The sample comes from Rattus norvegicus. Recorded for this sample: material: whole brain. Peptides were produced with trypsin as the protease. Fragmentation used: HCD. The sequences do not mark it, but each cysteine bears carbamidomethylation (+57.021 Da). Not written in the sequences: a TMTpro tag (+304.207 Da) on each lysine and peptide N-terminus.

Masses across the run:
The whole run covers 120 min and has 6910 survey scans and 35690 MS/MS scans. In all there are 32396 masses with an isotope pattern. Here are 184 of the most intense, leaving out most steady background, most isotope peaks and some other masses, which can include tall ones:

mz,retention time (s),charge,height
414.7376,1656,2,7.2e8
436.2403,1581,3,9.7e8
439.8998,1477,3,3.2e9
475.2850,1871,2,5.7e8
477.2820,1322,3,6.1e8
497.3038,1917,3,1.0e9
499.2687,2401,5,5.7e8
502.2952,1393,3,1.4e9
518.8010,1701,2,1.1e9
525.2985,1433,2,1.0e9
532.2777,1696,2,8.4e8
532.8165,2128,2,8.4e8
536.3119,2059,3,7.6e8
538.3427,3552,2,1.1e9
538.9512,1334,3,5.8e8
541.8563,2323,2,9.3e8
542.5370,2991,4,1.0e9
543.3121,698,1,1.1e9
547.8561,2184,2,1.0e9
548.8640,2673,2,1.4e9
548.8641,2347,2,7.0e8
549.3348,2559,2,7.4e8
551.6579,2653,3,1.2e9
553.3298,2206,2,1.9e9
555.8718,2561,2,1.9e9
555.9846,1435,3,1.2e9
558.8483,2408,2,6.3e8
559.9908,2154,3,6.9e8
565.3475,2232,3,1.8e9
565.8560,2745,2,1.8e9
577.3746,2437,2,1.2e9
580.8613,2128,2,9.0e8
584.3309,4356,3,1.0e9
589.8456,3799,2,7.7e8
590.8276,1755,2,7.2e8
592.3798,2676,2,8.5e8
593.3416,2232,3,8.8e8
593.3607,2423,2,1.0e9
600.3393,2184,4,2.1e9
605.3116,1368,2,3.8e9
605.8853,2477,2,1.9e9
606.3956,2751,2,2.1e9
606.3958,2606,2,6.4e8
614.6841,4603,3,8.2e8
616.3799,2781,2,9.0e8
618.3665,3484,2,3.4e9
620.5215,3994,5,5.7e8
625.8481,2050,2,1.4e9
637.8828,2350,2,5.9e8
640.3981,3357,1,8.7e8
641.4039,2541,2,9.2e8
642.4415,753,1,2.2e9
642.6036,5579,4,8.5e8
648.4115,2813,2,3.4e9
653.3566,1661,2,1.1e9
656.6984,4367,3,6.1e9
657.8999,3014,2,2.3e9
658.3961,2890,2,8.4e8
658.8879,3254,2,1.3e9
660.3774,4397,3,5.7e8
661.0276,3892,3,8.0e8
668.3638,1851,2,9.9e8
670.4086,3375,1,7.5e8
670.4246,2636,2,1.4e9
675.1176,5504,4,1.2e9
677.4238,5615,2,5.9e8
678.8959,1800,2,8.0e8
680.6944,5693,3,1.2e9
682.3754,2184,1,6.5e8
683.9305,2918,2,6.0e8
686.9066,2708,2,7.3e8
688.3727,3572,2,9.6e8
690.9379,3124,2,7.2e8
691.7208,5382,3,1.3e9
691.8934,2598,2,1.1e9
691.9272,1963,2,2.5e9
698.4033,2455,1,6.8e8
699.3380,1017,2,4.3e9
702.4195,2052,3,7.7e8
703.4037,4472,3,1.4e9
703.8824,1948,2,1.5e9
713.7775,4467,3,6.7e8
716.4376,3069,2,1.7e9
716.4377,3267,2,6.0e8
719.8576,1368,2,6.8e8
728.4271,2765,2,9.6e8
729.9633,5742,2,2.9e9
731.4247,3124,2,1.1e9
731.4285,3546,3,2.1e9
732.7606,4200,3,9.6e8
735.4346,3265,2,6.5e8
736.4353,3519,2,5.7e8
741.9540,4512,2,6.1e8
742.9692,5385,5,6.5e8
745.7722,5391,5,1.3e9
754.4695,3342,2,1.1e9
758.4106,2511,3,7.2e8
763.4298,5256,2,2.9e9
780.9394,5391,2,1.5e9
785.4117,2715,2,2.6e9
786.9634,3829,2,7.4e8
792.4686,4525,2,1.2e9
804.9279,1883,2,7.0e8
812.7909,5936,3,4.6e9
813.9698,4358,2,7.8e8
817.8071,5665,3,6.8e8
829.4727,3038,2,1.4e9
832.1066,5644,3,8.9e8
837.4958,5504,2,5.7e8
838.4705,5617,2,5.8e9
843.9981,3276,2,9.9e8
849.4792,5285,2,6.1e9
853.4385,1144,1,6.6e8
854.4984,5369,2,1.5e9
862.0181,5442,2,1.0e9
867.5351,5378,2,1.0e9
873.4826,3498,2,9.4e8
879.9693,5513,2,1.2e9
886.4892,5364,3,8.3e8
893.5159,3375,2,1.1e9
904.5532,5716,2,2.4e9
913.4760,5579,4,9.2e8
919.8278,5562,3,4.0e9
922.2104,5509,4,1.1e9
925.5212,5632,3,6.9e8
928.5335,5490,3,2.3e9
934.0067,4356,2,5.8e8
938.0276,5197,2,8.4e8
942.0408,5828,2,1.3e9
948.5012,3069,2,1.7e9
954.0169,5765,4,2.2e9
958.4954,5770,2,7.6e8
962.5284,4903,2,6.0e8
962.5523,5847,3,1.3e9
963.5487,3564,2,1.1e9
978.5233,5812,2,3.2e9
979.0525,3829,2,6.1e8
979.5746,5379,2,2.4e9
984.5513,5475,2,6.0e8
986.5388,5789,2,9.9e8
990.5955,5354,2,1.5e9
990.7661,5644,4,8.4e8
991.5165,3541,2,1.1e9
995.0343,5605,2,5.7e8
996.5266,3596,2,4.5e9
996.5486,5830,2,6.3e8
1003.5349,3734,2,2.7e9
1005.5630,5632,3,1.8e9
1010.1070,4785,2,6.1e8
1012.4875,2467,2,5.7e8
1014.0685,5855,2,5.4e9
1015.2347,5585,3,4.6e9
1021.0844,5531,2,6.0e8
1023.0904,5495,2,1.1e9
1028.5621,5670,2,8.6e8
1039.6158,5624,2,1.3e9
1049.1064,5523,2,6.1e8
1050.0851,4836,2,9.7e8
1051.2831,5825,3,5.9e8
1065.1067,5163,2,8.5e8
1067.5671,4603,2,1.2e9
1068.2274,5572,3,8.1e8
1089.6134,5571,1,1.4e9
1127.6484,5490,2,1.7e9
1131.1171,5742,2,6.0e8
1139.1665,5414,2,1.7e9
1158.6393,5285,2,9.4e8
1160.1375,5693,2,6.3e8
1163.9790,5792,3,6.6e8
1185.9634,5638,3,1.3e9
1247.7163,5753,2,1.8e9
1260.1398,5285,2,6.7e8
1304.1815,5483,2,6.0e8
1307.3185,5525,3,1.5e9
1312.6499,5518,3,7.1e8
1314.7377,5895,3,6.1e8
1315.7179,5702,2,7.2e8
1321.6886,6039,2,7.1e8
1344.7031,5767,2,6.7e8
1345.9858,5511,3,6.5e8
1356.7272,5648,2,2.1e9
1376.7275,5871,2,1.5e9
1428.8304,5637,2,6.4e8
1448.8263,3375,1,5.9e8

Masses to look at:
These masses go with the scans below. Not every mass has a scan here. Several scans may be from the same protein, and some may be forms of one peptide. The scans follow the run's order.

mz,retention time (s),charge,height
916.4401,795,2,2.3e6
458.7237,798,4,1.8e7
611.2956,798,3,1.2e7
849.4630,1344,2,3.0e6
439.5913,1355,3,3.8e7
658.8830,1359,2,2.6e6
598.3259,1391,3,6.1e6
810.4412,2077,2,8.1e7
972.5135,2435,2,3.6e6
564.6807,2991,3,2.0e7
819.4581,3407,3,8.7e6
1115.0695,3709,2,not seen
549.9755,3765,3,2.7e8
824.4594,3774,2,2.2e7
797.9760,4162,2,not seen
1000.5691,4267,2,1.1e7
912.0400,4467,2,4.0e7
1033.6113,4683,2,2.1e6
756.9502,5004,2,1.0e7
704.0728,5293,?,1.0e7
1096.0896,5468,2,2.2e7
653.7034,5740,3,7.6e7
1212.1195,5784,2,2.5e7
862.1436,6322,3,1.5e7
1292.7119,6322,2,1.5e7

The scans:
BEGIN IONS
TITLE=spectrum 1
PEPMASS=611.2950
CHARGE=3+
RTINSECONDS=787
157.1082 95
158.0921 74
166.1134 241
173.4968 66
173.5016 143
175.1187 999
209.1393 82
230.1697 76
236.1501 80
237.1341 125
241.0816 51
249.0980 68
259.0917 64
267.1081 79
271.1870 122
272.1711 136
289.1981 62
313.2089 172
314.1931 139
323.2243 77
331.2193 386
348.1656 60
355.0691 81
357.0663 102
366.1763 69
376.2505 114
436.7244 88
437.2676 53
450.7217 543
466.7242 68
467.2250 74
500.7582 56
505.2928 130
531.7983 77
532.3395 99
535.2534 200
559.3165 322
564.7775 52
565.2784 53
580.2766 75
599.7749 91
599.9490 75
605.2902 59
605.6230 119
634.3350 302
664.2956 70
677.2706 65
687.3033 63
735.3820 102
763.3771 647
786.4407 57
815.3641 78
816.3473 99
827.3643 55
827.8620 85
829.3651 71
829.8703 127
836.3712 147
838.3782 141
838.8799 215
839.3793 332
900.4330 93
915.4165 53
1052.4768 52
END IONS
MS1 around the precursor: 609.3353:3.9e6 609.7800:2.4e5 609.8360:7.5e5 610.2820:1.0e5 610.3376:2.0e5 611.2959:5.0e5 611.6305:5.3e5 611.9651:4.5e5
What each peak is: 175.1187 -> y1 | 331.2193 -> y2 | 166.1134 -> y2(2+) | 466.7242 -> y7(2+) | 535.2534 -> y8(2+) | 599.7749 -> y9(2+) | 664.2956 -> y10(2+) | 376.2505 -> b1 | 505.2928 -> b2 | 634.3350 -> b3 | 763.3771 -> b4 | 900.4330 -> b5 | 450.7217 -> b5(2+) | 564.7775 -> b7(2+) | 157.1082 -> y1-H2O | 158.0921 -> y1-NH3 | 313.2089 -> y2-H2O | 314.1931 -> y2-NH3 | 687.3033 -> y5-NH3 | 815.3641 -> y6-H2O | 816.3473 -> y6-NH3 | 915.4165 -> y7-NH3 | 1052.4768 -> y8-NH3 | 735.3820 -> a4 | 605.2902 -> prec-H2O(3+) | 605.6230 -> prec-NH3(3+) | 209.1393 -> internal HV-CO | 237.1341 -> internal HV | 241.0816 -> internal EE-H2O | 249.0980 -> internal EH-H2O | 259.0917 -> internal EE | 267.1081 -> internal EH | 348.1656 -> internal EHV-H2O | 366.1763 -> internal EHV | 467.2250 -> y7(2+) iso1 | 565.2784 -> b7(2+) iso1
Ranking:
1. AEEEHVEEEDRR - 0.99

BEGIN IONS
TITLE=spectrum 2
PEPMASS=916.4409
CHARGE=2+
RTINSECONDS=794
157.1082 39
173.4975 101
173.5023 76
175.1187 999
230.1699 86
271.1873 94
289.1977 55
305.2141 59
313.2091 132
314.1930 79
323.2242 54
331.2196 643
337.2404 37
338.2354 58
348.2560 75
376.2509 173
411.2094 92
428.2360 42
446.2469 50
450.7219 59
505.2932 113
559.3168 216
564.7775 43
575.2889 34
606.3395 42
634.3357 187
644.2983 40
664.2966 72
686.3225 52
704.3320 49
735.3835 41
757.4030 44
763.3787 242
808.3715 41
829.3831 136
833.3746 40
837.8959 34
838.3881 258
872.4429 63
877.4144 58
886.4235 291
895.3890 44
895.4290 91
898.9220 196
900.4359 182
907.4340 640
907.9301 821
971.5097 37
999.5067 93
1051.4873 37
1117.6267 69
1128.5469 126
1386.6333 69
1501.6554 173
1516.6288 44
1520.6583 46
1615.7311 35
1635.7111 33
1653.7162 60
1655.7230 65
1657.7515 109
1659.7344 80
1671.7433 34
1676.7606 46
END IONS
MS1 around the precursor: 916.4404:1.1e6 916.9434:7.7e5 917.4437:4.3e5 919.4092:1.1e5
Same neutral mass as scan 1, at another charge and at about the same time. Recurring here: that scan's b2, b3, b4, b5, b7(2+), y1, y2 and y10(2+).
What each peak is: 175.1187 -> y1 | 331.2196 -> y2 | 446.2469 -> y3 | 575.2889 -> y4 | 704.3320 -> y5 | 833.3746 -> y6 | 664.2966 -> y10(2+) | 376.2509 -> b1 | 505.2932 -> b2 | 634.3357 -> b3 | 763.3787 -> b4 | 900.4359 -> b5 | 999.5067 -> b6 | 1128.5469 -> b7 | 564.7775 -> b7(2+) | 1386.6333 -> b9 | 1501.6554 -> b10 | 1657.7515 -> b11 | 829.3831 -> b11(2+) | 157.1082 -> y1-H2O | 313.2091 -> y2-H2O | 314.1930 -> y2-NH3 | 428.2360 -> y3-H2O | 686.3225 -> y5-H2O | 1051.4873 -> y8-H2O | 348.2560 -> a1 | 606.3395 -> a3 | 735.3835 -> a4 | 872.4429 -> a5 | 971.5097 -> a6 | 907.4340 -> prec-H2O(2+) | 907.9301 -> prec-NH3(2+) | 305.2141 -> tag ion
Ranking:
1. AEEEHVEEEDRR - 0.99

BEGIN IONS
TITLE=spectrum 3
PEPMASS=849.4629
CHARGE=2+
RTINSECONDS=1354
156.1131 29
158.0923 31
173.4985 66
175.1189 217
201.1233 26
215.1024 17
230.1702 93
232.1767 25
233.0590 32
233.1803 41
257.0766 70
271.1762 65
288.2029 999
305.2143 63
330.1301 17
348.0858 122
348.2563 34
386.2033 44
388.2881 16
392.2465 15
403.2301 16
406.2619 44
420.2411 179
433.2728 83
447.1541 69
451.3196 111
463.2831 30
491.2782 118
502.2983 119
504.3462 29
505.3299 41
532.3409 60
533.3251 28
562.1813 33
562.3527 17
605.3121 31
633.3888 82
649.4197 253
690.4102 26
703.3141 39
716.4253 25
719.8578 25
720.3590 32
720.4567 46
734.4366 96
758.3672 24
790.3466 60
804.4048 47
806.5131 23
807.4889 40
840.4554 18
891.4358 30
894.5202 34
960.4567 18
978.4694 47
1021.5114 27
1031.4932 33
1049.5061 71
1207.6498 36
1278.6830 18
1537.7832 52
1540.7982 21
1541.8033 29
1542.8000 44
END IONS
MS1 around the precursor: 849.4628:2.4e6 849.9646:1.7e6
What each peak is: 451.3196 -> y1 | 649.4197 -> y3 | 720.4567 -> y4 | 807.4889 -> y5 | 894.5202 -> y6 | 1207.6498 -> y9 | 1278.6830 -> y10 | 420.2411 -> b1 | 491.2782 -> b2 | 804.4048 -> b5 | 891.4358 -> b6 | 978.4694 -> b7 | 1049.5061 -> b8 | 960.4567 -> b7-H2O | 1031.4932 -> b8-H2O | 392.2465 -> a1 | 463.2831 -> a2 | 1021.5114 -> a8 | 840.4554 -> prec-H2O(2+) | 305.2143 -> tag ion
Ranking:
1. DAPSESSAPTK - 0.99

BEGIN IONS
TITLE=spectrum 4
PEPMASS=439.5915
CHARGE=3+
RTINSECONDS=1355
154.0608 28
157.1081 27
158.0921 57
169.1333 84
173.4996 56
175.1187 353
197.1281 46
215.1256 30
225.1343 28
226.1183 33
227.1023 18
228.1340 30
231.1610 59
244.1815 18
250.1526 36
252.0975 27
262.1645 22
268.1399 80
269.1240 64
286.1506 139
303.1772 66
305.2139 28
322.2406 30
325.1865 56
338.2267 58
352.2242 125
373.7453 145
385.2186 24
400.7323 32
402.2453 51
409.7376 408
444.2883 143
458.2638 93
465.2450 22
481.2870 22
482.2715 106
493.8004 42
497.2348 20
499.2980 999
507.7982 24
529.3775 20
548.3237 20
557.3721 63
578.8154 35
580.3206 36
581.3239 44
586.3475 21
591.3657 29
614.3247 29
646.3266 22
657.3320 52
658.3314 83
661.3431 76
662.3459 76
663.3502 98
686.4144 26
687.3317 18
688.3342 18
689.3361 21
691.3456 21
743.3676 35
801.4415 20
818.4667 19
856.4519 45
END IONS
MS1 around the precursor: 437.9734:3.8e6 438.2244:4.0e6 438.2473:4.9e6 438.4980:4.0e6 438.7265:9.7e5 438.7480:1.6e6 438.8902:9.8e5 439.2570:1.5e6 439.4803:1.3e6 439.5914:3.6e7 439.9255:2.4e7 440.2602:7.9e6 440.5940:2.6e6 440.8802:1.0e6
What each peak is: 175.1187 -> y1 | 303.1772 -> y2 | 402.2453 -> y3 | 499.2980 -> y4 | 250.1526 -> y4(2+) | 614.3247 -> y5 | 743.3676 -> y6 | 856.4519 -> y7 | 231.1610 -> b1(2+) | 352.2242 -> b3(2+) | 818.4667 -> b4 | 409.7376 -> b4(2+) | 458.2638 -> b5(2+) | 507.7982 -> b6(2+) | 157.1081 -> y1-H2O | 158.0921 -> y1-NH3 | 286.1506 -> y2-NH3 | 385.2186 -> y3-NH3 | 481.2870 -> y4-H2O | 482.2715 -> y4-NH3 | 557.3721 -> b2-NH3 | 686.4144 -> b3-NH3 | 801.4415 -> b4-NH3 | 400.7323 -> b4-H2O(2+) | 169.1333 -> internal PV-CO | 197.1281 -> internal PV | 228.1340 -> internal VQ | 325.1865 -> internal PVQ | 305.2139 -> tag ion
Ranking:
1. RLEDPVQR - 0.99

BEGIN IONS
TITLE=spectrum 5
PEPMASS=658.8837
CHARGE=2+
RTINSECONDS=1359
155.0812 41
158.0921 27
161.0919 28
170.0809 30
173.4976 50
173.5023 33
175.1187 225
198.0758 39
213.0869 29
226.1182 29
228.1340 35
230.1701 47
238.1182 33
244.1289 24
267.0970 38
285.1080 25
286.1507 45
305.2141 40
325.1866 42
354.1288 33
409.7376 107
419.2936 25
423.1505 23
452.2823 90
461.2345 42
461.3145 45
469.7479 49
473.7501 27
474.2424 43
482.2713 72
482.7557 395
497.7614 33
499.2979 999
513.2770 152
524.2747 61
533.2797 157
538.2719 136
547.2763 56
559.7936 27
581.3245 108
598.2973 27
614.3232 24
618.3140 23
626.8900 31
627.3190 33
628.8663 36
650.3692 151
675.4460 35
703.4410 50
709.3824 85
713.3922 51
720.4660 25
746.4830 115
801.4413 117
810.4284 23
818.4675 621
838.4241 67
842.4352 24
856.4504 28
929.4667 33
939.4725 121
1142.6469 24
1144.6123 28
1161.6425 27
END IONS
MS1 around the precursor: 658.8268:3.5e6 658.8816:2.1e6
The same neutral mass as scan 4, in a different charge state and at about the same time. Shared peaks include that scan's b4, b4(2+), y1, y4, y5 and y7.
What each peak is: 175.1187 -> y1 | 499.2979 -> y4 | 614.3232 -> y5 | 856.4504 -> y7 | 461.3145 -> b1 | 703.4410 -> b3 | 818.4675 -> b4 | 409.7376 -> b4(2+) | 1142.6469 -> b7 | 158.0921 -> y1-NH3 | 286.1507 -> y2-NH3 | 482.2713 -> y4-NH3 | 801.4413 -> b4-NH3 | 675.4460 -> a3 | 650.3692 -> prec-NH3(2+) | 213.0869 -> internal DP | 228.1340 -> internal VQ | 325.1866 -> internal PVQ | 305.2141 -> tag ion
Ranking:
1. RLEDPVQR - 0.85

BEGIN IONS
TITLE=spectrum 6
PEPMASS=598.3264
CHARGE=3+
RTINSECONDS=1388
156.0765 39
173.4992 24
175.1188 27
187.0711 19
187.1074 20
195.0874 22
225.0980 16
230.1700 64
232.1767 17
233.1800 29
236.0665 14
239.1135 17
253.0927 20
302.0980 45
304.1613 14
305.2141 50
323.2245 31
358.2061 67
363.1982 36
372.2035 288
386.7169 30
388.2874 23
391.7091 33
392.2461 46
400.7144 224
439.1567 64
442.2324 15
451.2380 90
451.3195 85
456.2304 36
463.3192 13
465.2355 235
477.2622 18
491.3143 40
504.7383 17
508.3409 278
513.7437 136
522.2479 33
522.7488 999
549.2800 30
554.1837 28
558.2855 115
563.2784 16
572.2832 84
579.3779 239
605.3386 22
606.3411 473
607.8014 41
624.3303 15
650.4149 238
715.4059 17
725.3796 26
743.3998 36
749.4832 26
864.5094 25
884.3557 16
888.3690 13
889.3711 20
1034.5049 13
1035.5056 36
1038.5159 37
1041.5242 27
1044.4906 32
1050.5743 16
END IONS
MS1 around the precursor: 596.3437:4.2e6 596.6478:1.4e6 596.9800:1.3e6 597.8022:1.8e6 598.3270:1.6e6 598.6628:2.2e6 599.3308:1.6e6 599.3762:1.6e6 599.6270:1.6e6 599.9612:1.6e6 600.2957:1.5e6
What each peak is: 451.3195 -> y1 | 508.3409 -> y2 | 579.3779 -> y3 | 650.4149 -> y4 | 749.4832 -> y5 | 864.5094 -> y6 | 1050.5743 -> y8 | 392.2461 -> b1 | 491.3143 -> b2 | 606.3411 -> b3 | 743.3998 -> b4 | 372.2035 -> b4(2+) | 400.7144 -> b5(2+) | 465.2355 -> b6(2+) | 1044.4906 -> b7 | 522.7488 -> b7(2+) | 572.2832 -> b8(2+) | 607.8014 -> b9(2+) | 363.1982 -> b4-H2O(2+) | 391.7091 -> b5-H2O(2+) | 456.2304 -> b6-H2O(2+) | 513.7437 -> b7-H2O(2+) | 563.2784 -> b8-H2O(2+) | 463.3192 -> a2 | 715.4059 -> a4 | 187.0711 -> internal GE | 195.0874 -> internal HG | 225.0980 -> internal DH-CO | 253.0927 -> internal DH | 302.0980 -> internal GED | 439.1567 -> internal DHGE | 305.2141 -> tag ion
Ranking:
1. SVDHGEDVAAGK - 0.99

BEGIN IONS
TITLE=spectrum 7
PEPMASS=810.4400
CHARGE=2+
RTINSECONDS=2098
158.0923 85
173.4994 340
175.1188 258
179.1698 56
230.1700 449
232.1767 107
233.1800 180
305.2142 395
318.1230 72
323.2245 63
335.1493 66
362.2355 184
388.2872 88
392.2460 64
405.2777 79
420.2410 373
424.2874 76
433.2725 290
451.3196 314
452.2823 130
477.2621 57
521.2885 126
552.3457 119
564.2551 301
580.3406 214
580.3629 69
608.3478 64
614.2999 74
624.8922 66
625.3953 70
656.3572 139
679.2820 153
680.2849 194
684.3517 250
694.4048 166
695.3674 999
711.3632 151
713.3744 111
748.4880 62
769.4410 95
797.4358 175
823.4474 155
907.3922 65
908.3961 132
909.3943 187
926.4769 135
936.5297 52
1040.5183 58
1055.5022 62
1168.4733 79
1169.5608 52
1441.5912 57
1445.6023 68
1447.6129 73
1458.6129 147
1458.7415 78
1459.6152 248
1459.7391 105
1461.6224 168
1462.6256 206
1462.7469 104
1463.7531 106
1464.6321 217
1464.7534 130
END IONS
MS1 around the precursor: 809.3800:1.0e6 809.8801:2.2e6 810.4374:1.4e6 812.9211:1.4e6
What each peak is: 451.3196 -> y1 | 580.3629 -> y2 | 694.4048 -> y3 | 823.4474 -> y4 | 936.5297 -> y5 | 420.2410 -> b1 | 521.2885 -> b2 | 684.3517 -> b3 | 797.4358 -> b4 | 926.4769 -> b5 | 1040.5183 -> b6 | 1169.5608 -> b7 | 392.2460 -> a1 | 656.3572 -> a3 | 769.4410 -> a4 | 305.2142 -> tag ion
Ranking:
1. DTYIENEK - 0.99
Further peaks fit a co-eluting peptide: FSGDLDDQTCR, charge 2, m/z 809.38; its peaks: 175.1188 -> y1 | 335.1493 -> y2 | 564.2551 -> y4 | 679.2820 -> y5 | 711.3632 -> b4 | 907.3922 -> y7

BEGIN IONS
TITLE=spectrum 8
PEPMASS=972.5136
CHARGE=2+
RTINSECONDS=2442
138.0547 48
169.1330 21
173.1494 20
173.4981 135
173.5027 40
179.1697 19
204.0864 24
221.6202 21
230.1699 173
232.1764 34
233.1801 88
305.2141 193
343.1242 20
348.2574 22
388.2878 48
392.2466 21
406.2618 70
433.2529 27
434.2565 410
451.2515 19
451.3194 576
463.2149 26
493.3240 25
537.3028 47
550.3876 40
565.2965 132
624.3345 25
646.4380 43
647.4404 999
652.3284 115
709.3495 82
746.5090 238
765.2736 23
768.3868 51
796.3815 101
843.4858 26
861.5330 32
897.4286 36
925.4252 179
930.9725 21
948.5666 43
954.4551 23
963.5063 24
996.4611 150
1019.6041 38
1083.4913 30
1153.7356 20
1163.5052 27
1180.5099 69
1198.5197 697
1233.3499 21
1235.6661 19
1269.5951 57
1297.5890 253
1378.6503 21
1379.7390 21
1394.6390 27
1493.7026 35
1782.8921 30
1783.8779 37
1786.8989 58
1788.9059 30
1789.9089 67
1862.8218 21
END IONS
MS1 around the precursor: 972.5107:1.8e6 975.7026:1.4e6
What each peak is: 451.3194 -> y1 | 550.3876 -> y2 | 647.4404 -> y3 | 746.5090 -> y4 | 861.5330 -> y5 | 948.5666 -> y6 | 1019.6041 -> y7 | 1379.7390 -> y11 | 434.2565 -> b1 | 565.2965 -> b2 | 652.3284 -> b3 | 709.3495 -> b4 | 796.3815 -> b5 | 925.4252 -> b6 | 996.4611 -> b7 | 1083.4913 -> b8 | 1198.5197 -> b9 | 1297.5890 -> b10 | 1394.6390 -> b11 | 1493.7026 -> b12 | 1180.5099 -> b9-H2O | 406.2618 -> a1 | 537.3028 -> a2 | 624.3345 -> a3 | 768.3868 -> a5 | 897.4286 -> a6 | 1269.5951 -> a10 | 963.5063 -> prec-H2O(2+) | 305.2141 -> tag ion
Ranking:
1. EMSGSEASDVPVK - 0.99

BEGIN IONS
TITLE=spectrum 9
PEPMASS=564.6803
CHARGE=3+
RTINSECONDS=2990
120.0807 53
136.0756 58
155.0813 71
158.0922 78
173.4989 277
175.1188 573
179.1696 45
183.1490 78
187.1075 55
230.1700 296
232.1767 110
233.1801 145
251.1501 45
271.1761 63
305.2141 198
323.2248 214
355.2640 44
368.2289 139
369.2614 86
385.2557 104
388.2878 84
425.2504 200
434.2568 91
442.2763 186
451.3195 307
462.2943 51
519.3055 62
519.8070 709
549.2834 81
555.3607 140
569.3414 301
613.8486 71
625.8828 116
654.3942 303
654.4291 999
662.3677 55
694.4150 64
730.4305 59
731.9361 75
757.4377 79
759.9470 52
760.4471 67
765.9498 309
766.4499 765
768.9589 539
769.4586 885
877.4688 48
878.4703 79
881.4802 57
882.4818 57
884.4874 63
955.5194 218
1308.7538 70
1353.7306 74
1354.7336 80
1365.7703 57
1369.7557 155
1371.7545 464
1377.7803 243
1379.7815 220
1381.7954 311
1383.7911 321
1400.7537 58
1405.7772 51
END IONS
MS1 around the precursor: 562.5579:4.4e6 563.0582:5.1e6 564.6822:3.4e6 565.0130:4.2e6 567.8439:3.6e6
What each peak is: 175.1188 -> y1 | 385.2557 -> y3 | 442.2763 -> y4 | 555.3607 -> y5 | 654.4291 -> y6 | 769.4586 -> y7 | 955.5194 -> y9 | 369.2614 -> b1(2+) | 462.2943 -> b3(2+) | 519.8070 -> b4(2+) | 569.3414 -> b5(2+) | 625.8828 -> b6(2+) | 654.3942 -> b7(2+) | 158.0922 -> y1-NH3 | 271.1761 -> y2-NH3 | 368.2289 -> y3-NH3 | 425.2504 -> y4-NH3 | 881.4802 -> y8-NH3 | 155.0813 -> internal GP | 305.2141 -> tag ion | 882.4818 -> y8-NH3 iso1
Ranking:
1. KGEDVLGPLR - 0.99

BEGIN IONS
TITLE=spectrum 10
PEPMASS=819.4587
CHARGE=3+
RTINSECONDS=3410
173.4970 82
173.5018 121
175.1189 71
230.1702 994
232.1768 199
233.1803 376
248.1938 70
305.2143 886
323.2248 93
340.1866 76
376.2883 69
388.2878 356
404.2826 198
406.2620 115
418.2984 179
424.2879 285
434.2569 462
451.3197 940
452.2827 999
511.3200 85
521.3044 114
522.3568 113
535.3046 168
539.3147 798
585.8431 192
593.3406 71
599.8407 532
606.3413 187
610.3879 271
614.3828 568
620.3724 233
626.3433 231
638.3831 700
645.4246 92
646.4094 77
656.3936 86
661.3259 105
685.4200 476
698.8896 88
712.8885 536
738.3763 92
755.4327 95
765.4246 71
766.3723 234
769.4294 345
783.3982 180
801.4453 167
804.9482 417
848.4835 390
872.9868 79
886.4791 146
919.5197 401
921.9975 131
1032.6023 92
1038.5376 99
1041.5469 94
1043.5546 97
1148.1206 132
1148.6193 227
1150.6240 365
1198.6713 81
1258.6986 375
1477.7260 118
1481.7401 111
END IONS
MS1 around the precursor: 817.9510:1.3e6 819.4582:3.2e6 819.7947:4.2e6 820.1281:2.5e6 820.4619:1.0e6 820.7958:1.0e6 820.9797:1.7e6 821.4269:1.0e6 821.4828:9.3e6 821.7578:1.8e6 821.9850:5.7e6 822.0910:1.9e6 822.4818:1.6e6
What each peak is: 451.3197 -> y1 | 614.3828 -> y2 | 685.4200 -> y3 | 848.4835 -> y4 | 919.5197 -> y5 | 1032.6023 -> y6 | 1258.6986 -> y8 | 434.2569 -> b1 | 535.3046 -> b2 | 606.3413 -> b3 | 766.3723 -> b4 | 1198.6713 -> b5 | 599.8407 -> b5(2+) | 712.8885 -> b7(2+) | 769.4294 -> b8(2+) | 804.9482 -> b9(2+) | 886.4791 -> b10(2+) | 921.9975 -> b11(2+) | 406.2620 -> a1 | 738.3763 -> a4 | 340.1866 -> internal PEI | 765.4246 -> internal TACK | 305.2143 -> tag ion
Ranking:
1. ETACKPEIAYAYK - 0.99

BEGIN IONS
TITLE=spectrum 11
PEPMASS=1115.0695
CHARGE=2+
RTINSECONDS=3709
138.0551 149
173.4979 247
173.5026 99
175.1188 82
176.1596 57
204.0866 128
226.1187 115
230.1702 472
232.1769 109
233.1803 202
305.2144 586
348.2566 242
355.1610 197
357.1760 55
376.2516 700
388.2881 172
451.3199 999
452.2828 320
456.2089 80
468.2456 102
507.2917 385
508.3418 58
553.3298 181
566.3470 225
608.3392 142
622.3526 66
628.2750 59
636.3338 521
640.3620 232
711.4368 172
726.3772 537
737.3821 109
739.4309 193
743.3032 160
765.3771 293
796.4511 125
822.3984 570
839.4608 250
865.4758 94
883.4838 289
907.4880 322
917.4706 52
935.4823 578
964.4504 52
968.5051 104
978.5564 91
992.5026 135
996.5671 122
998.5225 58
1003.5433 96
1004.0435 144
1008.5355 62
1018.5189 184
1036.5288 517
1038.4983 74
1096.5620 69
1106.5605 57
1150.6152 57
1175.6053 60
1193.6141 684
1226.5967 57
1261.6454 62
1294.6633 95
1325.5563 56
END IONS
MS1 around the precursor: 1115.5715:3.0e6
What each peak is: 451.3199 -> y1 | 566.3470 -> y2 | 726.3772 -> y3 | 839.4608 -> y4 | 968.5051 -> y5 | 1096.5620 -> y6 | 1193.6141 -> y7 | 1294.6633 -> y8 | 376.2516 -> b1 | 507.2917 -> b2 | 636.3338 -> b3 | 765.3771 -> b4 | 822.3984 -> b5 | 935.4823 -> b6 | 1036.5288 -> b7 | 1261.6454 -> b9 | 1175.6053 -> y7-H2O | 917.4706 -> b6-H2O | 1018.5189 -> b7-H2O | 348.2566 -> a1 | 608.3392 -> a3 | 737.3821 -> a4 | 907.4880 -> a6 | 1008.5355 -> a7 | 1106.5605 -> prec-NH3(2+) | 226.1187 -> internal PQ | 355.1610 -> internal PQE | 456.2089 -> internal TPQE | 468.2456 -> internal PQEI | 628.2750 -> internal PQEIC | 743.3032 -> internal PQEICD | 305.2144 -> tag ion
Ranking:
1. AMEEGLTPQEICDK - 0.99

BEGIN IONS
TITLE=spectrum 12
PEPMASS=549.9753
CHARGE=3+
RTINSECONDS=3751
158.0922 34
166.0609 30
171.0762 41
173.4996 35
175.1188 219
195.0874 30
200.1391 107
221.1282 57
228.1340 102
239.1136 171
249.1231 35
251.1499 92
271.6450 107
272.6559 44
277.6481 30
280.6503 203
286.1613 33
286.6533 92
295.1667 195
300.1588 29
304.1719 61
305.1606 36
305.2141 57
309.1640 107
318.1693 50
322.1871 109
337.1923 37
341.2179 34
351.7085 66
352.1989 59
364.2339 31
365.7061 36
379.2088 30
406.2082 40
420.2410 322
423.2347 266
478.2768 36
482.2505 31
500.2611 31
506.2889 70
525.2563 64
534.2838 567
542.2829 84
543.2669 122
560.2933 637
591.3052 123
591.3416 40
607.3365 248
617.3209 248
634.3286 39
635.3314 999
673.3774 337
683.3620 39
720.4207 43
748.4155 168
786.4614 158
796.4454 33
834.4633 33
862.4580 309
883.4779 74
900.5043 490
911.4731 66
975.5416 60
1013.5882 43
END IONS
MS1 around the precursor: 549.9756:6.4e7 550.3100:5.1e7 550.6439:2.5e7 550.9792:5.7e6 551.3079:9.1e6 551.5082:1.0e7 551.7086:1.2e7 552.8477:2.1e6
What each peak is: 175.1188 -> y1 | 322.1871 -> y2 | 423.2347 -> y3 | 560.2933 -> y4 | 280.6503 -> y4(2+) | 673.3774 -> y5 | 337.1923 -> y5(2+) | 786.4614 -> y6 | 900.5043 -> y7 | 1013.5882 -> y8 | 420.2410 -> b1 | 534.2838 -> b2 | 635.3314 -> b3 | 748.4155 -> b4 | 862.4580 -> b5 | 975.5416 -> b6 | 158.0922 -> y1-NH3 | 305.1606 -> y2-NH3 | 406.2082 -> y3-NH3 | 542.2829 -> y4-H2O | 543.2669 -> y4-NH3 | 271.6450 -> y4-H2O(2+) | 883.4779 -> y7-NH3 | 617.3209 -> b3-H2O | 506.2889 -> a2 | 607.3365 -> a3 | 720.4207 -> a4 | 834.4633 -> a5 | 200.1391 -> internal IN-CO | 221.1282 -> internal TF-CO | 228.1340 -> internal IN | 239.1136 -> internal HT | 249.1231 -> internal TF | 251.1499 -> internal IH | 341.2179 -> internal INL | 352.1989 -> internal IHT | 364.2339 -> internal LIH | 478.2768 -> internal NLIH | 305.2141 -> tag ion
Ranking:
1. DNTINLIHTFR - 0.99

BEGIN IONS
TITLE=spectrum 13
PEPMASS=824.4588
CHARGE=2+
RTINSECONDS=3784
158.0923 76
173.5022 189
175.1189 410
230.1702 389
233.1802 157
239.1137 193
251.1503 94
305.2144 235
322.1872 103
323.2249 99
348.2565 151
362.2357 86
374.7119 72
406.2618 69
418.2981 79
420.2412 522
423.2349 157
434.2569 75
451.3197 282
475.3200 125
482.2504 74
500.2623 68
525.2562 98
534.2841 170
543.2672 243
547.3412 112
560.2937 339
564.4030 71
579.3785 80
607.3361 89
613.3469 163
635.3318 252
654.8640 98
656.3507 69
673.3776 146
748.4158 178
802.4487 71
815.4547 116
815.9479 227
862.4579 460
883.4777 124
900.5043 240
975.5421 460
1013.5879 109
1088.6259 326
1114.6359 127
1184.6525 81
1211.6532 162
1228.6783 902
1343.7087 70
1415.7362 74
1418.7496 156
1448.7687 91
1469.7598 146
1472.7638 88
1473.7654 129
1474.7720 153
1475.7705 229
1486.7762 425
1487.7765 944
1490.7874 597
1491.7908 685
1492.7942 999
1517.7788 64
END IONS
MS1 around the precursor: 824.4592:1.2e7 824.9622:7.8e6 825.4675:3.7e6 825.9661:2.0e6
Same neutral mass as scan 12, in a different charge state. Recurring here: scan 12's b6, y1, y2, y3, y4, y5, y7 and y8.
What each peak is: 175.1189 -> y1 | 322.1872 -> y2 | 423.2349 -> y3 | 560.2937 -> y4 | 673.3776 -> y5 | 900.5043 -> y7 | 1013.5879 -> y8 | 1114.6359 -> y9 | 1228.6783 -> y10 | 420.2412 -> b1 | 534.2841 -> b2 | 635.3318 -> b3 | 748.4158 -> b4 | 862.4579 -> b5 | 975.5421 -> b6 | 1088.6259 -> b7 | 613.3469 -> b8(2+) | 158.0923 -> y1-NH3 | 543.2672 -> y4-NH3 | 656.3507 -> y5-NH3 | 883.4777 -> y7-NH3 | 1211.6532 -> y10-NH3 | 654.8640 -> b9-H2O(2+) | 607.3361 -> a3 | 815.4547 -> prec-H2O(2+) | 815.9479 -> prec-NH3(2+) | 239.1137 -> internal HT | 251.1503 -> internal IH | 305.2144 -> tag ion
Ranking:
1. DNTINLIHTFR - 0.99

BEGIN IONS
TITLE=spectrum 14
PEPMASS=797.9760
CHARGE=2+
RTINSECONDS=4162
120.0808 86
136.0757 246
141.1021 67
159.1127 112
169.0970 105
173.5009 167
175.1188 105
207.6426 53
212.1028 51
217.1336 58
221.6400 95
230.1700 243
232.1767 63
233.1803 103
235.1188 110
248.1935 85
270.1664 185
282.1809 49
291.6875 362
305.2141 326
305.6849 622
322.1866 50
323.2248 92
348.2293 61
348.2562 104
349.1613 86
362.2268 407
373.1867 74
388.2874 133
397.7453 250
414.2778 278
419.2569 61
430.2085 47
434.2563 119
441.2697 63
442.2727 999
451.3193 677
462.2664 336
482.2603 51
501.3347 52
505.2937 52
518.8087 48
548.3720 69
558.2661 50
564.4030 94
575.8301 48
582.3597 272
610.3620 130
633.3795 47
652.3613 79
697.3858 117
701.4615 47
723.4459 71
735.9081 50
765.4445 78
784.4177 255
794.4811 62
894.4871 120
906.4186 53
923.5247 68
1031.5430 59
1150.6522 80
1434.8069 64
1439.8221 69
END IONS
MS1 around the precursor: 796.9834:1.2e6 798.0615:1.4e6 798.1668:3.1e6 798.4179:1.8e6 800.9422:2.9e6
What each peak is: 451.3193 -> y1 | 564.4030 -> y2 | 701.4615 -> y3 | 434.2563 -> b1 | 505.2937 -> b2 | 652.3613 -> b3 | 765.4445 -> b4 | 894.4871 -> b5 | 1031.5430 -> b6 | 120.0808 -> imm. F | 305.2141 -> tag ion
Ranking:
1. EAFLEHLK - 0.99

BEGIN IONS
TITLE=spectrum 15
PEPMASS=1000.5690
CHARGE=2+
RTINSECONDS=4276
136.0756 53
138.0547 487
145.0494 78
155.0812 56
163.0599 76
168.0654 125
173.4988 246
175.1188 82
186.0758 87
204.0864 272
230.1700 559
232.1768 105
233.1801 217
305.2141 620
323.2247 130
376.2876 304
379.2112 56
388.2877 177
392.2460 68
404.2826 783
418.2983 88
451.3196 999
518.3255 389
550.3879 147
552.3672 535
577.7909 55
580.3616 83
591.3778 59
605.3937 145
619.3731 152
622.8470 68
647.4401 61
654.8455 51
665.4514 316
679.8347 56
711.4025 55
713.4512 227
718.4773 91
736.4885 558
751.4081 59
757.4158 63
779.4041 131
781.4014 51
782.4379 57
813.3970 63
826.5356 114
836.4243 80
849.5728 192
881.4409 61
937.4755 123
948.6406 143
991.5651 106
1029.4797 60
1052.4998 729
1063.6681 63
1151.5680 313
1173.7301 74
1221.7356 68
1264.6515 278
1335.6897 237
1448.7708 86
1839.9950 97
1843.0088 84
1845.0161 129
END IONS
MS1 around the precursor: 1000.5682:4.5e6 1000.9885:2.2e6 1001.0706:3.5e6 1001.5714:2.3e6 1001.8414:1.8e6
What each peak is: 451.3196 -> y1 | 552.3672 -> y2 | 665.4514 -> y3 | 736.4885 -> y4 | 849.5728 -> y5 | 948.6406 -> y6 | 1063.6681 -> y7 | 1221.7356 -> y9 | 404.2826 -> b1 | 518.3255 -> b2 | 619.3731 -> b3 | 779.4041 -> b4 | 836.4243 -> b5 | 937.4755 -> b6 | 1052.4998 -> b7 | 1151.5680 -> b8 | 1264.6515 -> b9 | 1335.6897 -> b10 | 1448.7708 -> b11 | 647.4401 -> y3-H2O | 718.4773 -> y4-H2O | 376.2876 -> a1 | 591.3778 -> a3 | 751.4081 -> a4 | 991.5651 -> prec-H2O(2+) | 305.2141 -> tag ion
Ranking:
1. VNTCGTDVIALTK - 0.99

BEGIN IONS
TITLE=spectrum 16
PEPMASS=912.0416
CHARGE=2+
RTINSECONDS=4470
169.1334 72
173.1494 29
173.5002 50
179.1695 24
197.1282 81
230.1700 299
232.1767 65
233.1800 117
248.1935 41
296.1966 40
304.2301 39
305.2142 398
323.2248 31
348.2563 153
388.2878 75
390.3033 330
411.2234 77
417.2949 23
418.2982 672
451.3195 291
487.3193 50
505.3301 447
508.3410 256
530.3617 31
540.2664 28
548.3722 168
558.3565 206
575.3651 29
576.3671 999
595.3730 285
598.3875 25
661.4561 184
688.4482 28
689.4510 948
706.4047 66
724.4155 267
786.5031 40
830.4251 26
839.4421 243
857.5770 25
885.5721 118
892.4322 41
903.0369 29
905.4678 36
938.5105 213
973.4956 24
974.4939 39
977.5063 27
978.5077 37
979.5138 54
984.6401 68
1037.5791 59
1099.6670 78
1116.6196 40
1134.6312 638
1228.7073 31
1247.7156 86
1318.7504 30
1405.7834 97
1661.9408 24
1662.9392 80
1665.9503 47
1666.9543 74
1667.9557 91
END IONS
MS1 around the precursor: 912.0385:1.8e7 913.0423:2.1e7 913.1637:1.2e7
What each peak is: 451.3195 -> y1 | 508.3410 -> y2 | 595.3730 -> y3 | 724.4155 -> y4 | 839.4421 -> y5 | 938.5105 -> y6 | 1037.5791 -> y7 | 1134.6312 -> y8 | 1247.7156 -> y9 | 1318.7504 -> y10 | 1405.7834 -> y11 | 418.2982 -> b1 | 505.3301 -> b2 | 576.3671 -> b3 | 689.4510 -> b4 | 786.5031 -> b5 | 885.5721 -> b6 | 984.6401 -> b7 | 1099.6670 -> b8 | 1228.7073 -> b9 | 706.4047 -> y4-H2O | 1116.6196 -> y8-H2O | 487.3193 -> b2-H2O | 558.3565 -> b3-H2O | 390.3033 -> a1 | 548.3722 -> a3 | 661.4561 -> a4 | 857.5770 -> a6 | 903.0369 -> prec-H2O(2+) | 169.1334 -> internal PV-CO | 197.1282 -> internal PV | 296.1966 -> internal PVV | 411.2234 -> internal PVVD | 540.2664 -> internal PVVDE | 305.2142 -> tag ion
Ranking:
1. ISALPVVDESGK - 0.99

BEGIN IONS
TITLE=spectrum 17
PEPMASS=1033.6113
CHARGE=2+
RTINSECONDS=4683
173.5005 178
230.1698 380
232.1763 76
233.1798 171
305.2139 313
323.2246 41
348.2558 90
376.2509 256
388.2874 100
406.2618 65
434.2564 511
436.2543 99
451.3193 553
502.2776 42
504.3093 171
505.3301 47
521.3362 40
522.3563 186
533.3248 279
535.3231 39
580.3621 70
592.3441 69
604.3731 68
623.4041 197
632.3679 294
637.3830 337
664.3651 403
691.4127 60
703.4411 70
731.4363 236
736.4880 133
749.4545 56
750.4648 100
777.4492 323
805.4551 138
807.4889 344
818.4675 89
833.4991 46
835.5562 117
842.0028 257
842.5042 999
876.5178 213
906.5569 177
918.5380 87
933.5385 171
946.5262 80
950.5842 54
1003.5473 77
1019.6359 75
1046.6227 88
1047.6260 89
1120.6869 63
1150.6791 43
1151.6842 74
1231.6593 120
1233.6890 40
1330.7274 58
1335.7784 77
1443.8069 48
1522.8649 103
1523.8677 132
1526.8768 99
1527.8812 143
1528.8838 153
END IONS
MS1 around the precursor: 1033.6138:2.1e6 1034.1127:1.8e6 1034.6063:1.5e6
What each peak is: 451.3193 -> y1 | 522.3563 -> y2 | 623.4041 -> y3 | 736.4880 -> y4 | 835.5562 -> y5 | 950.5842 -> y6 | 1120.6869 -> y8 | 1335.7784 -> y10 | 376.2509 -> b1 | 504.3093 -> b2 | 632.3679 -> b3 | 731.4363 -> b4 | 818.4675 -> b5 | 946.5262 -> b6 | 1003.5473 -> b7 | 1231.6593 -> b9 | 1330.7274 -> b10 | 1443.8069 -> b11 | 505.3301 -> y2-NH3 | 348.2558 -> a1 | 604.3731 -> a3 | 703.4411 -> a4 | 305.2139 -> tag ion
Ranking:
1. AQQVSQGLDVLTAK - 0.99

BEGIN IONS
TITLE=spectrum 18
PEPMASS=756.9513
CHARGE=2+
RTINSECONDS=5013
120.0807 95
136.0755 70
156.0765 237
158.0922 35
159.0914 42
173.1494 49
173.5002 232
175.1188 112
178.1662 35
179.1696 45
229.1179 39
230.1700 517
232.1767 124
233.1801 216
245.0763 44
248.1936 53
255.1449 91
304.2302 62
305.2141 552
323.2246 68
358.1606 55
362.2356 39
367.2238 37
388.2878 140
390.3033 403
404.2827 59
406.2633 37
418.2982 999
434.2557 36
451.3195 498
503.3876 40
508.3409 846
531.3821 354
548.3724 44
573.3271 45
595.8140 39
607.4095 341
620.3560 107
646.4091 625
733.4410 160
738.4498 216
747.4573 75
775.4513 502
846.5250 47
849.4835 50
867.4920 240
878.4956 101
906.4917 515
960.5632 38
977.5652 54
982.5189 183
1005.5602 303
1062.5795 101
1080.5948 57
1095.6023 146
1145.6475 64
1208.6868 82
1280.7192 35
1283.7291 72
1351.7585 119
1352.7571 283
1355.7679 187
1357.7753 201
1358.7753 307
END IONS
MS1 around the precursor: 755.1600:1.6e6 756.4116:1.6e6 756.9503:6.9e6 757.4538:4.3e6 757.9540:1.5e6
What each peak is: 451.3195 -> y1 | 508.3409 -> y2 | 607.4095 -> y3 | 738.4498 -> y4 | 867.4920 -> y5 | 982.5189 -> y6 | 1095.6023 -> y7 | 418.2982 -> b1 | 531.3821 -> b2 | 646.4091 -> b3 | 775.4513 -> b4 | 906.4917 -> b5 | 1005.5602 -> b6 | 1062.5795 -> b7 | 849.4835 -> y5-H2O | 390.3033 -> a1 | 503.3876 -> a2 | 747.4573 -> a4 | 878.4956 -> a5 | 977.5652 -> a6 | 229.1179 -> internal ID | 245.0763 -> internal DE | 358.1606 -> internal IDE | 305.2141 -> tag ion
Ranking:
1. LIDEMVGK - 0.99

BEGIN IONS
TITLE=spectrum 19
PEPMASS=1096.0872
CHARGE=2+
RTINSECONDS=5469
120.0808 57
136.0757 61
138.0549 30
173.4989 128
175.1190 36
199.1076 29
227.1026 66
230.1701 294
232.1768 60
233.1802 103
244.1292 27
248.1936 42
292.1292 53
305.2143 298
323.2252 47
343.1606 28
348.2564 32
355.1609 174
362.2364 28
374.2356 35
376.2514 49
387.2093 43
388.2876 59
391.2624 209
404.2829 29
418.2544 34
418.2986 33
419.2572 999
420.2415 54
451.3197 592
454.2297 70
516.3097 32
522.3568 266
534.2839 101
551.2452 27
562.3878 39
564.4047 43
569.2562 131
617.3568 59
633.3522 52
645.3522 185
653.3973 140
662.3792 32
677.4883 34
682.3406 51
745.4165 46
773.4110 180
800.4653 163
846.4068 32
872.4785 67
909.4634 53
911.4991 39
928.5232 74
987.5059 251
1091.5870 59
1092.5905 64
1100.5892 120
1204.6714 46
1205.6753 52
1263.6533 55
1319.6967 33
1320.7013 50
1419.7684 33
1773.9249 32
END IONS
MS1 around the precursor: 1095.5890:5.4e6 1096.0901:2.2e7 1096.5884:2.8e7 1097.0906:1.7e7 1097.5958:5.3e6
What each peak is: 451.3197 -> y1 | 522.3568 -> y2 | 653.3973 -> y3 | 800.4653 -> y4 | 928.5232 -> y5 | 1091.5870 -> y6 | 1204.6714 -> y7 | 1319.6967 -> y8 | 419.2572 -> b1 | 516.3097 -> b2 | 645.3522 -> b3 | 773.4110 -> b4 | 872.4785 -> b5 | 987.5059 -> b6 | 1100.5892 -> b7 | 1263.6533 -> b8 | 911.4991 -> y5-NH3 | 391.2624 -> a1 | 617.3568 -> a3 | 745.4165 -> a4 | 199.1076 -> internal PE-CO | 227.1026 -> internal PE | 292.1292 -> internal YQ | 343.1606 -> internal QVD | 355.1609 -> internal PEQ | 454.2297 -> internal PEQV | 569.2562 -> internal PEQVD | 682.3406 -> internal PEQVDL | 120.0808 -> imm. F | 136.0757 -> imm. Y | 305.2143 -> tag ion | 1092.5905 -> y6 iso1 | 1205.6753 -> y7 iso1 | 1320.7013 -> y8 iso1
Ranking:
1. NPEQVDLYQFMAK - 0.99

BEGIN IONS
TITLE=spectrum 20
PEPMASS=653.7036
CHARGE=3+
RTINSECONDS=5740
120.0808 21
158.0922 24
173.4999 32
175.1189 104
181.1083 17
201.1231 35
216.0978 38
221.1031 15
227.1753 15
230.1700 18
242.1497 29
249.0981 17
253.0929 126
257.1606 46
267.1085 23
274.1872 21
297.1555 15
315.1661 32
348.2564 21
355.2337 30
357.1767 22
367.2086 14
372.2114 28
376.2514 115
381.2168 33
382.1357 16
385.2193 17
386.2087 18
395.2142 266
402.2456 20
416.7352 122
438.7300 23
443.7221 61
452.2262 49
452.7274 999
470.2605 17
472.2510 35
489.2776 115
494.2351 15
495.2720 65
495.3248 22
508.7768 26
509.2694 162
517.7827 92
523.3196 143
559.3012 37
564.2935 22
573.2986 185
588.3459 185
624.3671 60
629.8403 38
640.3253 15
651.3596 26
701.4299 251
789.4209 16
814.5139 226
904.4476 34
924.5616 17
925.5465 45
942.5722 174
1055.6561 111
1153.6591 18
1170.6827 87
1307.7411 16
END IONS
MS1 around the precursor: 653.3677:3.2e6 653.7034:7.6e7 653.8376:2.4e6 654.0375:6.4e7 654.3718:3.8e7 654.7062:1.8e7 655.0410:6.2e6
What each peak is: 175.1189 -> y1 | 274.1872 -> y2 | 402.2456 -> y3 | 489.2776 -> y4 | 588.3459 -> y5 | 701.4299 -> y6 | 814.5139 -> y7 | 942.5722 -> y8 | 1055.6561 -> y9 | 1170.6827 -> y10 | 1307.7411 -> y11 | 376.2514 -> b1 | 523.3196 -> b2 | 789.4209 -> b4 | 395.2142 -> b4(2+) | 904.4476 -> b5 | 452.7274 -> b5(2+) | 509.2694 -> b6(2+) | 573.2986 -> b7(2+) | 629.8403 -> b8(2+) | 158.0922 -> y1-NH3 | 257.1606 -> y2-NH3 | 385.2193 -> y3-NH3 | 472.2510 -> y4-NH3 | 924.5616 -> y8-H2O | 925.5465 -> y8-NH3 | 1153.6591 -> y10-NH3 | 386.2087 -> b4-H2O(2+) | 443.7221 -> b5-H2O(2+) | 564.2935 -> b7-H2O(2+) | 348.2564 -> a1 | 495.3248 -> a2 | 624.3671 -> a3 | 216.0978 -> internal SQ | 227.1753 -> internal LL | 242.1497 -> internal LQ | 249.0981 -> internal EH-H2O | 253.0929 -> internal HD | 267.1085 -> internal EH | 297.1555 -> internal VSQ-H2O | 315.1661 -> internal VSQ | 355.2337 -> internal LQL | 357.1767 -> internal DLQ | 382.1357 -> internal EHD | 470.2605 -> internal DLQL | 494.2351 -> internal HDLQ | 120.0808 -> imm. F
Ranking:
1. AFEHDLQLLVSQVR - 0.99

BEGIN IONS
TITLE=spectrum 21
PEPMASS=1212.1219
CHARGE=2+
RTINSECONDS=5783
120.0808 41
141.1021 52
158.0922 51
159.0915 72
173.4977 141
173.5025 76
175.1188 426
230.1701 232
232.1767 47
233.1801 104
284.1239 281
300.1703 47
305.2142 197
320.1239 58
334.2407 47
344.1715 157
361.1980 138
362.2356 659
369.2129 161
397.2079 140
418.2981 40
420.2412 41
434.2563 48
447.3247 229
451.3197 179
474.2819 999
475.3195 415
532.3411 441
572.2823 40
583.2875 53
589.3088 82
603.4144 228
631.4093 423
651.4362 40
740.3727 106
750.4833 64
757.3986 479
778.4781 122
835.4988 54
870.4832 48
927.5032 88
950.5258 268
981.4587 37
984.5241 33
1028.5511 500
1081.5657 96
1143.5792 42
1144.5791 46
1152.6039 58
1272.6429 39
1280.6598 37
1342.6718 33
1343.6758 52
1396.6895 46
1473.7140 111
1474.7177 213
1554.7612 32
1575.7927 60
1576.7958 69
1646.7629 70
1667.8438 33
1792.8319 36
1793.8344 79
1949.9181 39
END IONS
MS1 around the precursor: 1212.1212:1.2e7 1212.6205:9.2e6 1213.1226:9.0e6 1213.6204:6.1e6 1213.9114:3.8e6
What each peak is: 175.1188 -> y1 | 361.1980 -> y2 | 474.2819 -> y3 | 589.3088 -> y4 | 757.3986 -> y6 | 870.4832 -> y7 | 927.5032 -> y8 | 1028.5511 -> y9 | 1143.5792 -> y10 | 1342.6718 -> y12 | 1473.7140 -> y13 | 1792.8319 -> y16 | 362.2356 -> b1 | 475.3195 -> b2 | 532.3411 -> b3 | 631.4093 -> b4 | 778.4781 -> b5 | 835.4988 -> b6 | 950.5258 -> b7 | 1081.5657 -> b8 | 1152.6039 -> b9 | 1280.6598 -> b10 | 158.0922 -> y1-NH3 | 344.1715 -> y2-NH3 | 740.3727 -> y6-NH3 | 334.2407 -> a1 | 447.3247 -> a2 | 603.4144 -> a4 | 750.4833 -> a5 | 284.1239 -> internal PAD | 300.1703 -> internal IW | 320.1239 -> internal FGD | 369.2129 -> internal TGIP | 397.2079 -> internal IPAD | 583.2875 -> internal PADIW | 120.0808 -> imm. F | 159.0915 -> imm. W | 305.2142 -> tag ion | 1144.5791 -> y10 iso1 | 1343.6758 -> y12 iso1
Ranking:
1. GIGVFGDMAQDTGIPADIWR - 0.99

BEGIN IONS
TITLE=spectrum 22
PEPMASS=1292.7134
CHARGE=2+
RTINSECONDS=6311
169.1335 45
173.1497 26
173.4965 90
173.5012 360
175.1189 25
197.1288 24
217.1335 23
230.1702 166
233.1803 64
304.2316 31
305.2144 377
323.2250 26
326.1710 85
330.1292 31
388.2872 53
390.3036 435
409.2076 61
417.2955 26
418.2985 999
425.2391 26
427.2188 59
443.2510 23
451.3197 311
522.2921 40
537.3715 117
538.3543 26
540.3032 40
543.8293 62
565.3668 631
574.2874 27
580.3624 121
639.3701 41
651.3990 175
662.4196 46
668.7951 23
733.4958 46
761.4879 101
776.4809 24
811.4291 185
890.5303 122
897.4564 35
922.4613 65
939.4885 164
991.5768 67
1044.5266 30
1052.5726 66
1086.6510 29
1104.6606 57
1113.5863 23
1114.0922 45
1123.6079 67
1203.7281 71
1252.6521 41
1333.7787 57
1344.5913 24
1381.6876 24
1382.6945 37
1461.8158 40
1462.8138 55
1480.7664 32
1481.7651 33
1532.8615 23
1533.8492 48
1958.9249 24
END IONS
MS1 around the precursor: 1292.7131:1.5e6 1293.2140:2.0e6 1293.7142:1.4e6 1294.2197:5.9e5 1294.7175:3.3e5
What each peak is: 451.3197 -> y1 | 580.3624 -> y2 | 651.3990 -> y3 | 811.4291 -> y4 | 939.4885 -> y5 | 1052.5726 -> y6 | 1123.6079 -> y7 | 1252.6521 -> y8 | 1381.6876 -> y9 | 1480.7664 -> y10 | 418.2985 -> b1 | 565.3668 -> b2 | 662.4196 -> b3 | 761.4879 -> b4 | 890.5303 -> b5 | 991.5768 -> b6 | 1104.6606 -> b7 | 1203.7281 -> b8 | 1461.8158 -> b10 | 1532.8615 -> b11 | 922.4613 -> y5-NH3 | 1086.6510 -> b7-H2O | 390.3036 -> a1 | 537.3715 -> a2 | 733.4958 -> a4 | 169.1335 -> internal PV-CO | 197.1288 -> internal PV | 326.1710 -> internal PVE | 330.1292 -> internal EEA | 427.2188 -> internal PVET | 443.2510 -> internal VETL | 540.3032 -> internal PVETL | 639.3701 -> internal PVETLV | 305.2144 -> tag ion | 1382.6945 -> y9 iso1 | 1462.8138 -> b10 iso1 | 1481.7651 -> y10 iso1
Ranking:
1. IFPVETLVEEAIQCAEK - 0.99

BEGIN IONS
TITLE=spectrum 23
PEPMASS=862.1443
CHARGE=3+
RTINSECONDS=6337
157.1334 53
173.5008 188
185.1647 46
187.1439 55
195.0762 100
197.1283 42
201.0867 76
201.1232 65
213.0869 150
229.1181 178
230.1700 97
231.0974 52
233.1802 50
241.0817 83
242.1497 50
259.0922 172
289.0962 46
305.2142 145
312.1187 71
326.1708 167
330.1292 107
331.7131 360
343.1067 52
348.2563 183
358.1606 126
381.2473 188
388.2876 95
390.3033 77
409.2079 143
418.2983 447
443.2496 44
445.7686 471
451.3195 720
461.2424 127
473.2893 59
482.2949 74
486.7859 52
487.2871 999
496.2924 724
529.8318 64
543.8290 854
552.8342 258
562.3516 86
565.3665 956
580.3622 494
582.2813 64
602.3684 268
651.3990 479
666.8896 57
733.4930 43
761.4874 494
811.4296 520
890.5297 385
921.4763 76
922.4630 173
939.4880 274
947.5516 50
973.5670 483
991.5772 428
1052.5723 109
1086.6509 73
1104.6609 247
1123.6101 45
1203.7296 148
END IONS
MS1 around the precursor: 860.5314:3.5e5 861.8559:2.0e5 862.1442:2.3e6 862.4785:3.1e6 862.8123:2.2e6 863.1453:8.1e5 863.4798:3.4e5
Same neutral mass as scan 22, in a different charge state and at about the same time. The peaks in common include that scan's b8, y1, y2, y3, y4, y5, y6 and y7.
What each peak is: 451.3195 -> y1 | 580.3622 -> y2 | 651.3990 -> y3 | 811.4296 -> y4 | 939.4880 -> y5 | 1052.5723 -> y6 | 1123.6101 -> y7 | 418.2983 -> b1 | 565.3665 -> b2 | 761.4874 -> b4 | 890.5297 -> b5 | 991.5772 -> b6 | 1104.6609 -> b7 | 1203.7296 -> b8 | 562.3516 -> y2-H2O | 921.4763 -> y5-H2O | 922.4630 -> y5-NH3 | 461.2424 -> y5-H2O(2+) | 973.5670 -> b6-H2O | 1086.6509 -> b7-H2O | 390.3033 -> a1 | 733.4930 -> a4 | 197.1283 -> internal PV | 201.0867 -> internal EA | 201.1232 -> internal VE-CO | 213.0869 -> internal ET-H2O | 229.1181 -> internal VE | 231.0974 -> internal ET | 241.0817 -> internal EE-H2O | 242.1497 -> internal IQ | 259.0922 -> internal EE | 289.0962 -> internal QC | 312.1187 -> internal EEA-H2O | 326.1708 -> internal PVE | 330.1292 -> internal EEA | 358.1606 -> internal VEE | 443.2496 -> internal VETL | 305.2142 -> tag ion
Ranking:
1. IFPVETLVEEAIQCAEK - 0.99

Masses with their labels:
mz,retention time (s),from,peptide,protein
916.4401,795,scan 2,AEEEHVEEEDRR,Epb41l3
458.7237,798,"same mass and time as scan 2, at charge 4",AEEEHVEEEDRR,Epb41l3
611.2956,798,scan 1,AEEEHVEEEDRR,Epb41l3
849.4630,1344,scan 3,DAPSESSAPTK,Pdzd8
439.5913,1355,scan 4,RLEDPVQR,Etl4
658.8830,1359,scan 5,RLEDPVQR,Etl4
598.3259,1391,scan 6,SVDHGEDVAAGK,Pdzd8
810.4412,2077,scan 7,DTYIENEK,Rpn1
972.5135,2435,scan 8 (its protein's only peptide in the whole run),EMSGSEASDVPVK,C4 (rests on one peptide)
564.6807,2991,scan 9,KGEDVLGPLR,Mars1
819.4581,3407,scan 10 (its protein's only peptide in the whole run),ETACKPEIAYAYK,C5 (rests on one peptide)
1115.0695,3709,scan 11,AMEEGLTPQEICDK,Mars1
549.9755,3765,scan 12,DNTINLIHTFR,Arpc2
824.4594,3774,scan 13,DNTINLIHTFR,Arpc2
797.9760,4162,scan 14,EAFLEHLK,Etl4
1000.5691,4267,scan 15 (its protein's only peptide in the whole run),VNTCGTDVIALTK,Borcs7 (rests on one peptide)
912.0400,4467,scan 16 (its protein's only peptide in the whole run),ISALPVVDESGK,Prkag2 (rests on one peptide)
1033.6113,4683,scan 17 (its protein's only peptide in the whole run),AQQVSQGLDVLTAK,Vcl (rests on one peptide)
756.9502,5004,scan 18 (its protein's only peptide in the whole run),LIDEMVGK,Rp2 (rests on one peptide)
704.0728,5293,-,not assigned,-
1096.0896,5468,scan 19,NPEQVDLYQFMAK,Mars1
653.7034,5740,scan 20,AFEHDLQLLVSQVR,Sptbn4
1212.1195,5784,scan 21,GIGVFGDMAQDTGIPADIWR,Mars1
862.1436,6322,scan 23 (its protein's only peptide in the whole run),IFPVETLVEEAIQCAEK,Echs1 (rests on one peptide)
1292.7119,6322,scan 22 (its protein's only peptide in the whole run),IFPVETLVEEAIQCAEK,Echs1 (rests on one peptide)

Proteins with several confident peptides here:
- Scans 3 and 6: 2 peptides of PDZ domain-containing protein 8 (Pdzd8, D3ZXY2). These scans cover residues 636-647 and 658-668 of its 1152 residues.
- Scans 4, 5 and 14: 2 peptides of Enhancer trap locus 4 (Etl4, A0A8I6GEH8). These scans cover residues 143-150 and 747-754 of its 1992 residues.
- Scans 9, 11, 19 and 21: 4 peptides of Methionine--tRNA ligase, cytoplasmic (Mars1, D3Z941). These scans cover residues 109-118, 324-337, 544-556 and 601-620 of its 979 residues.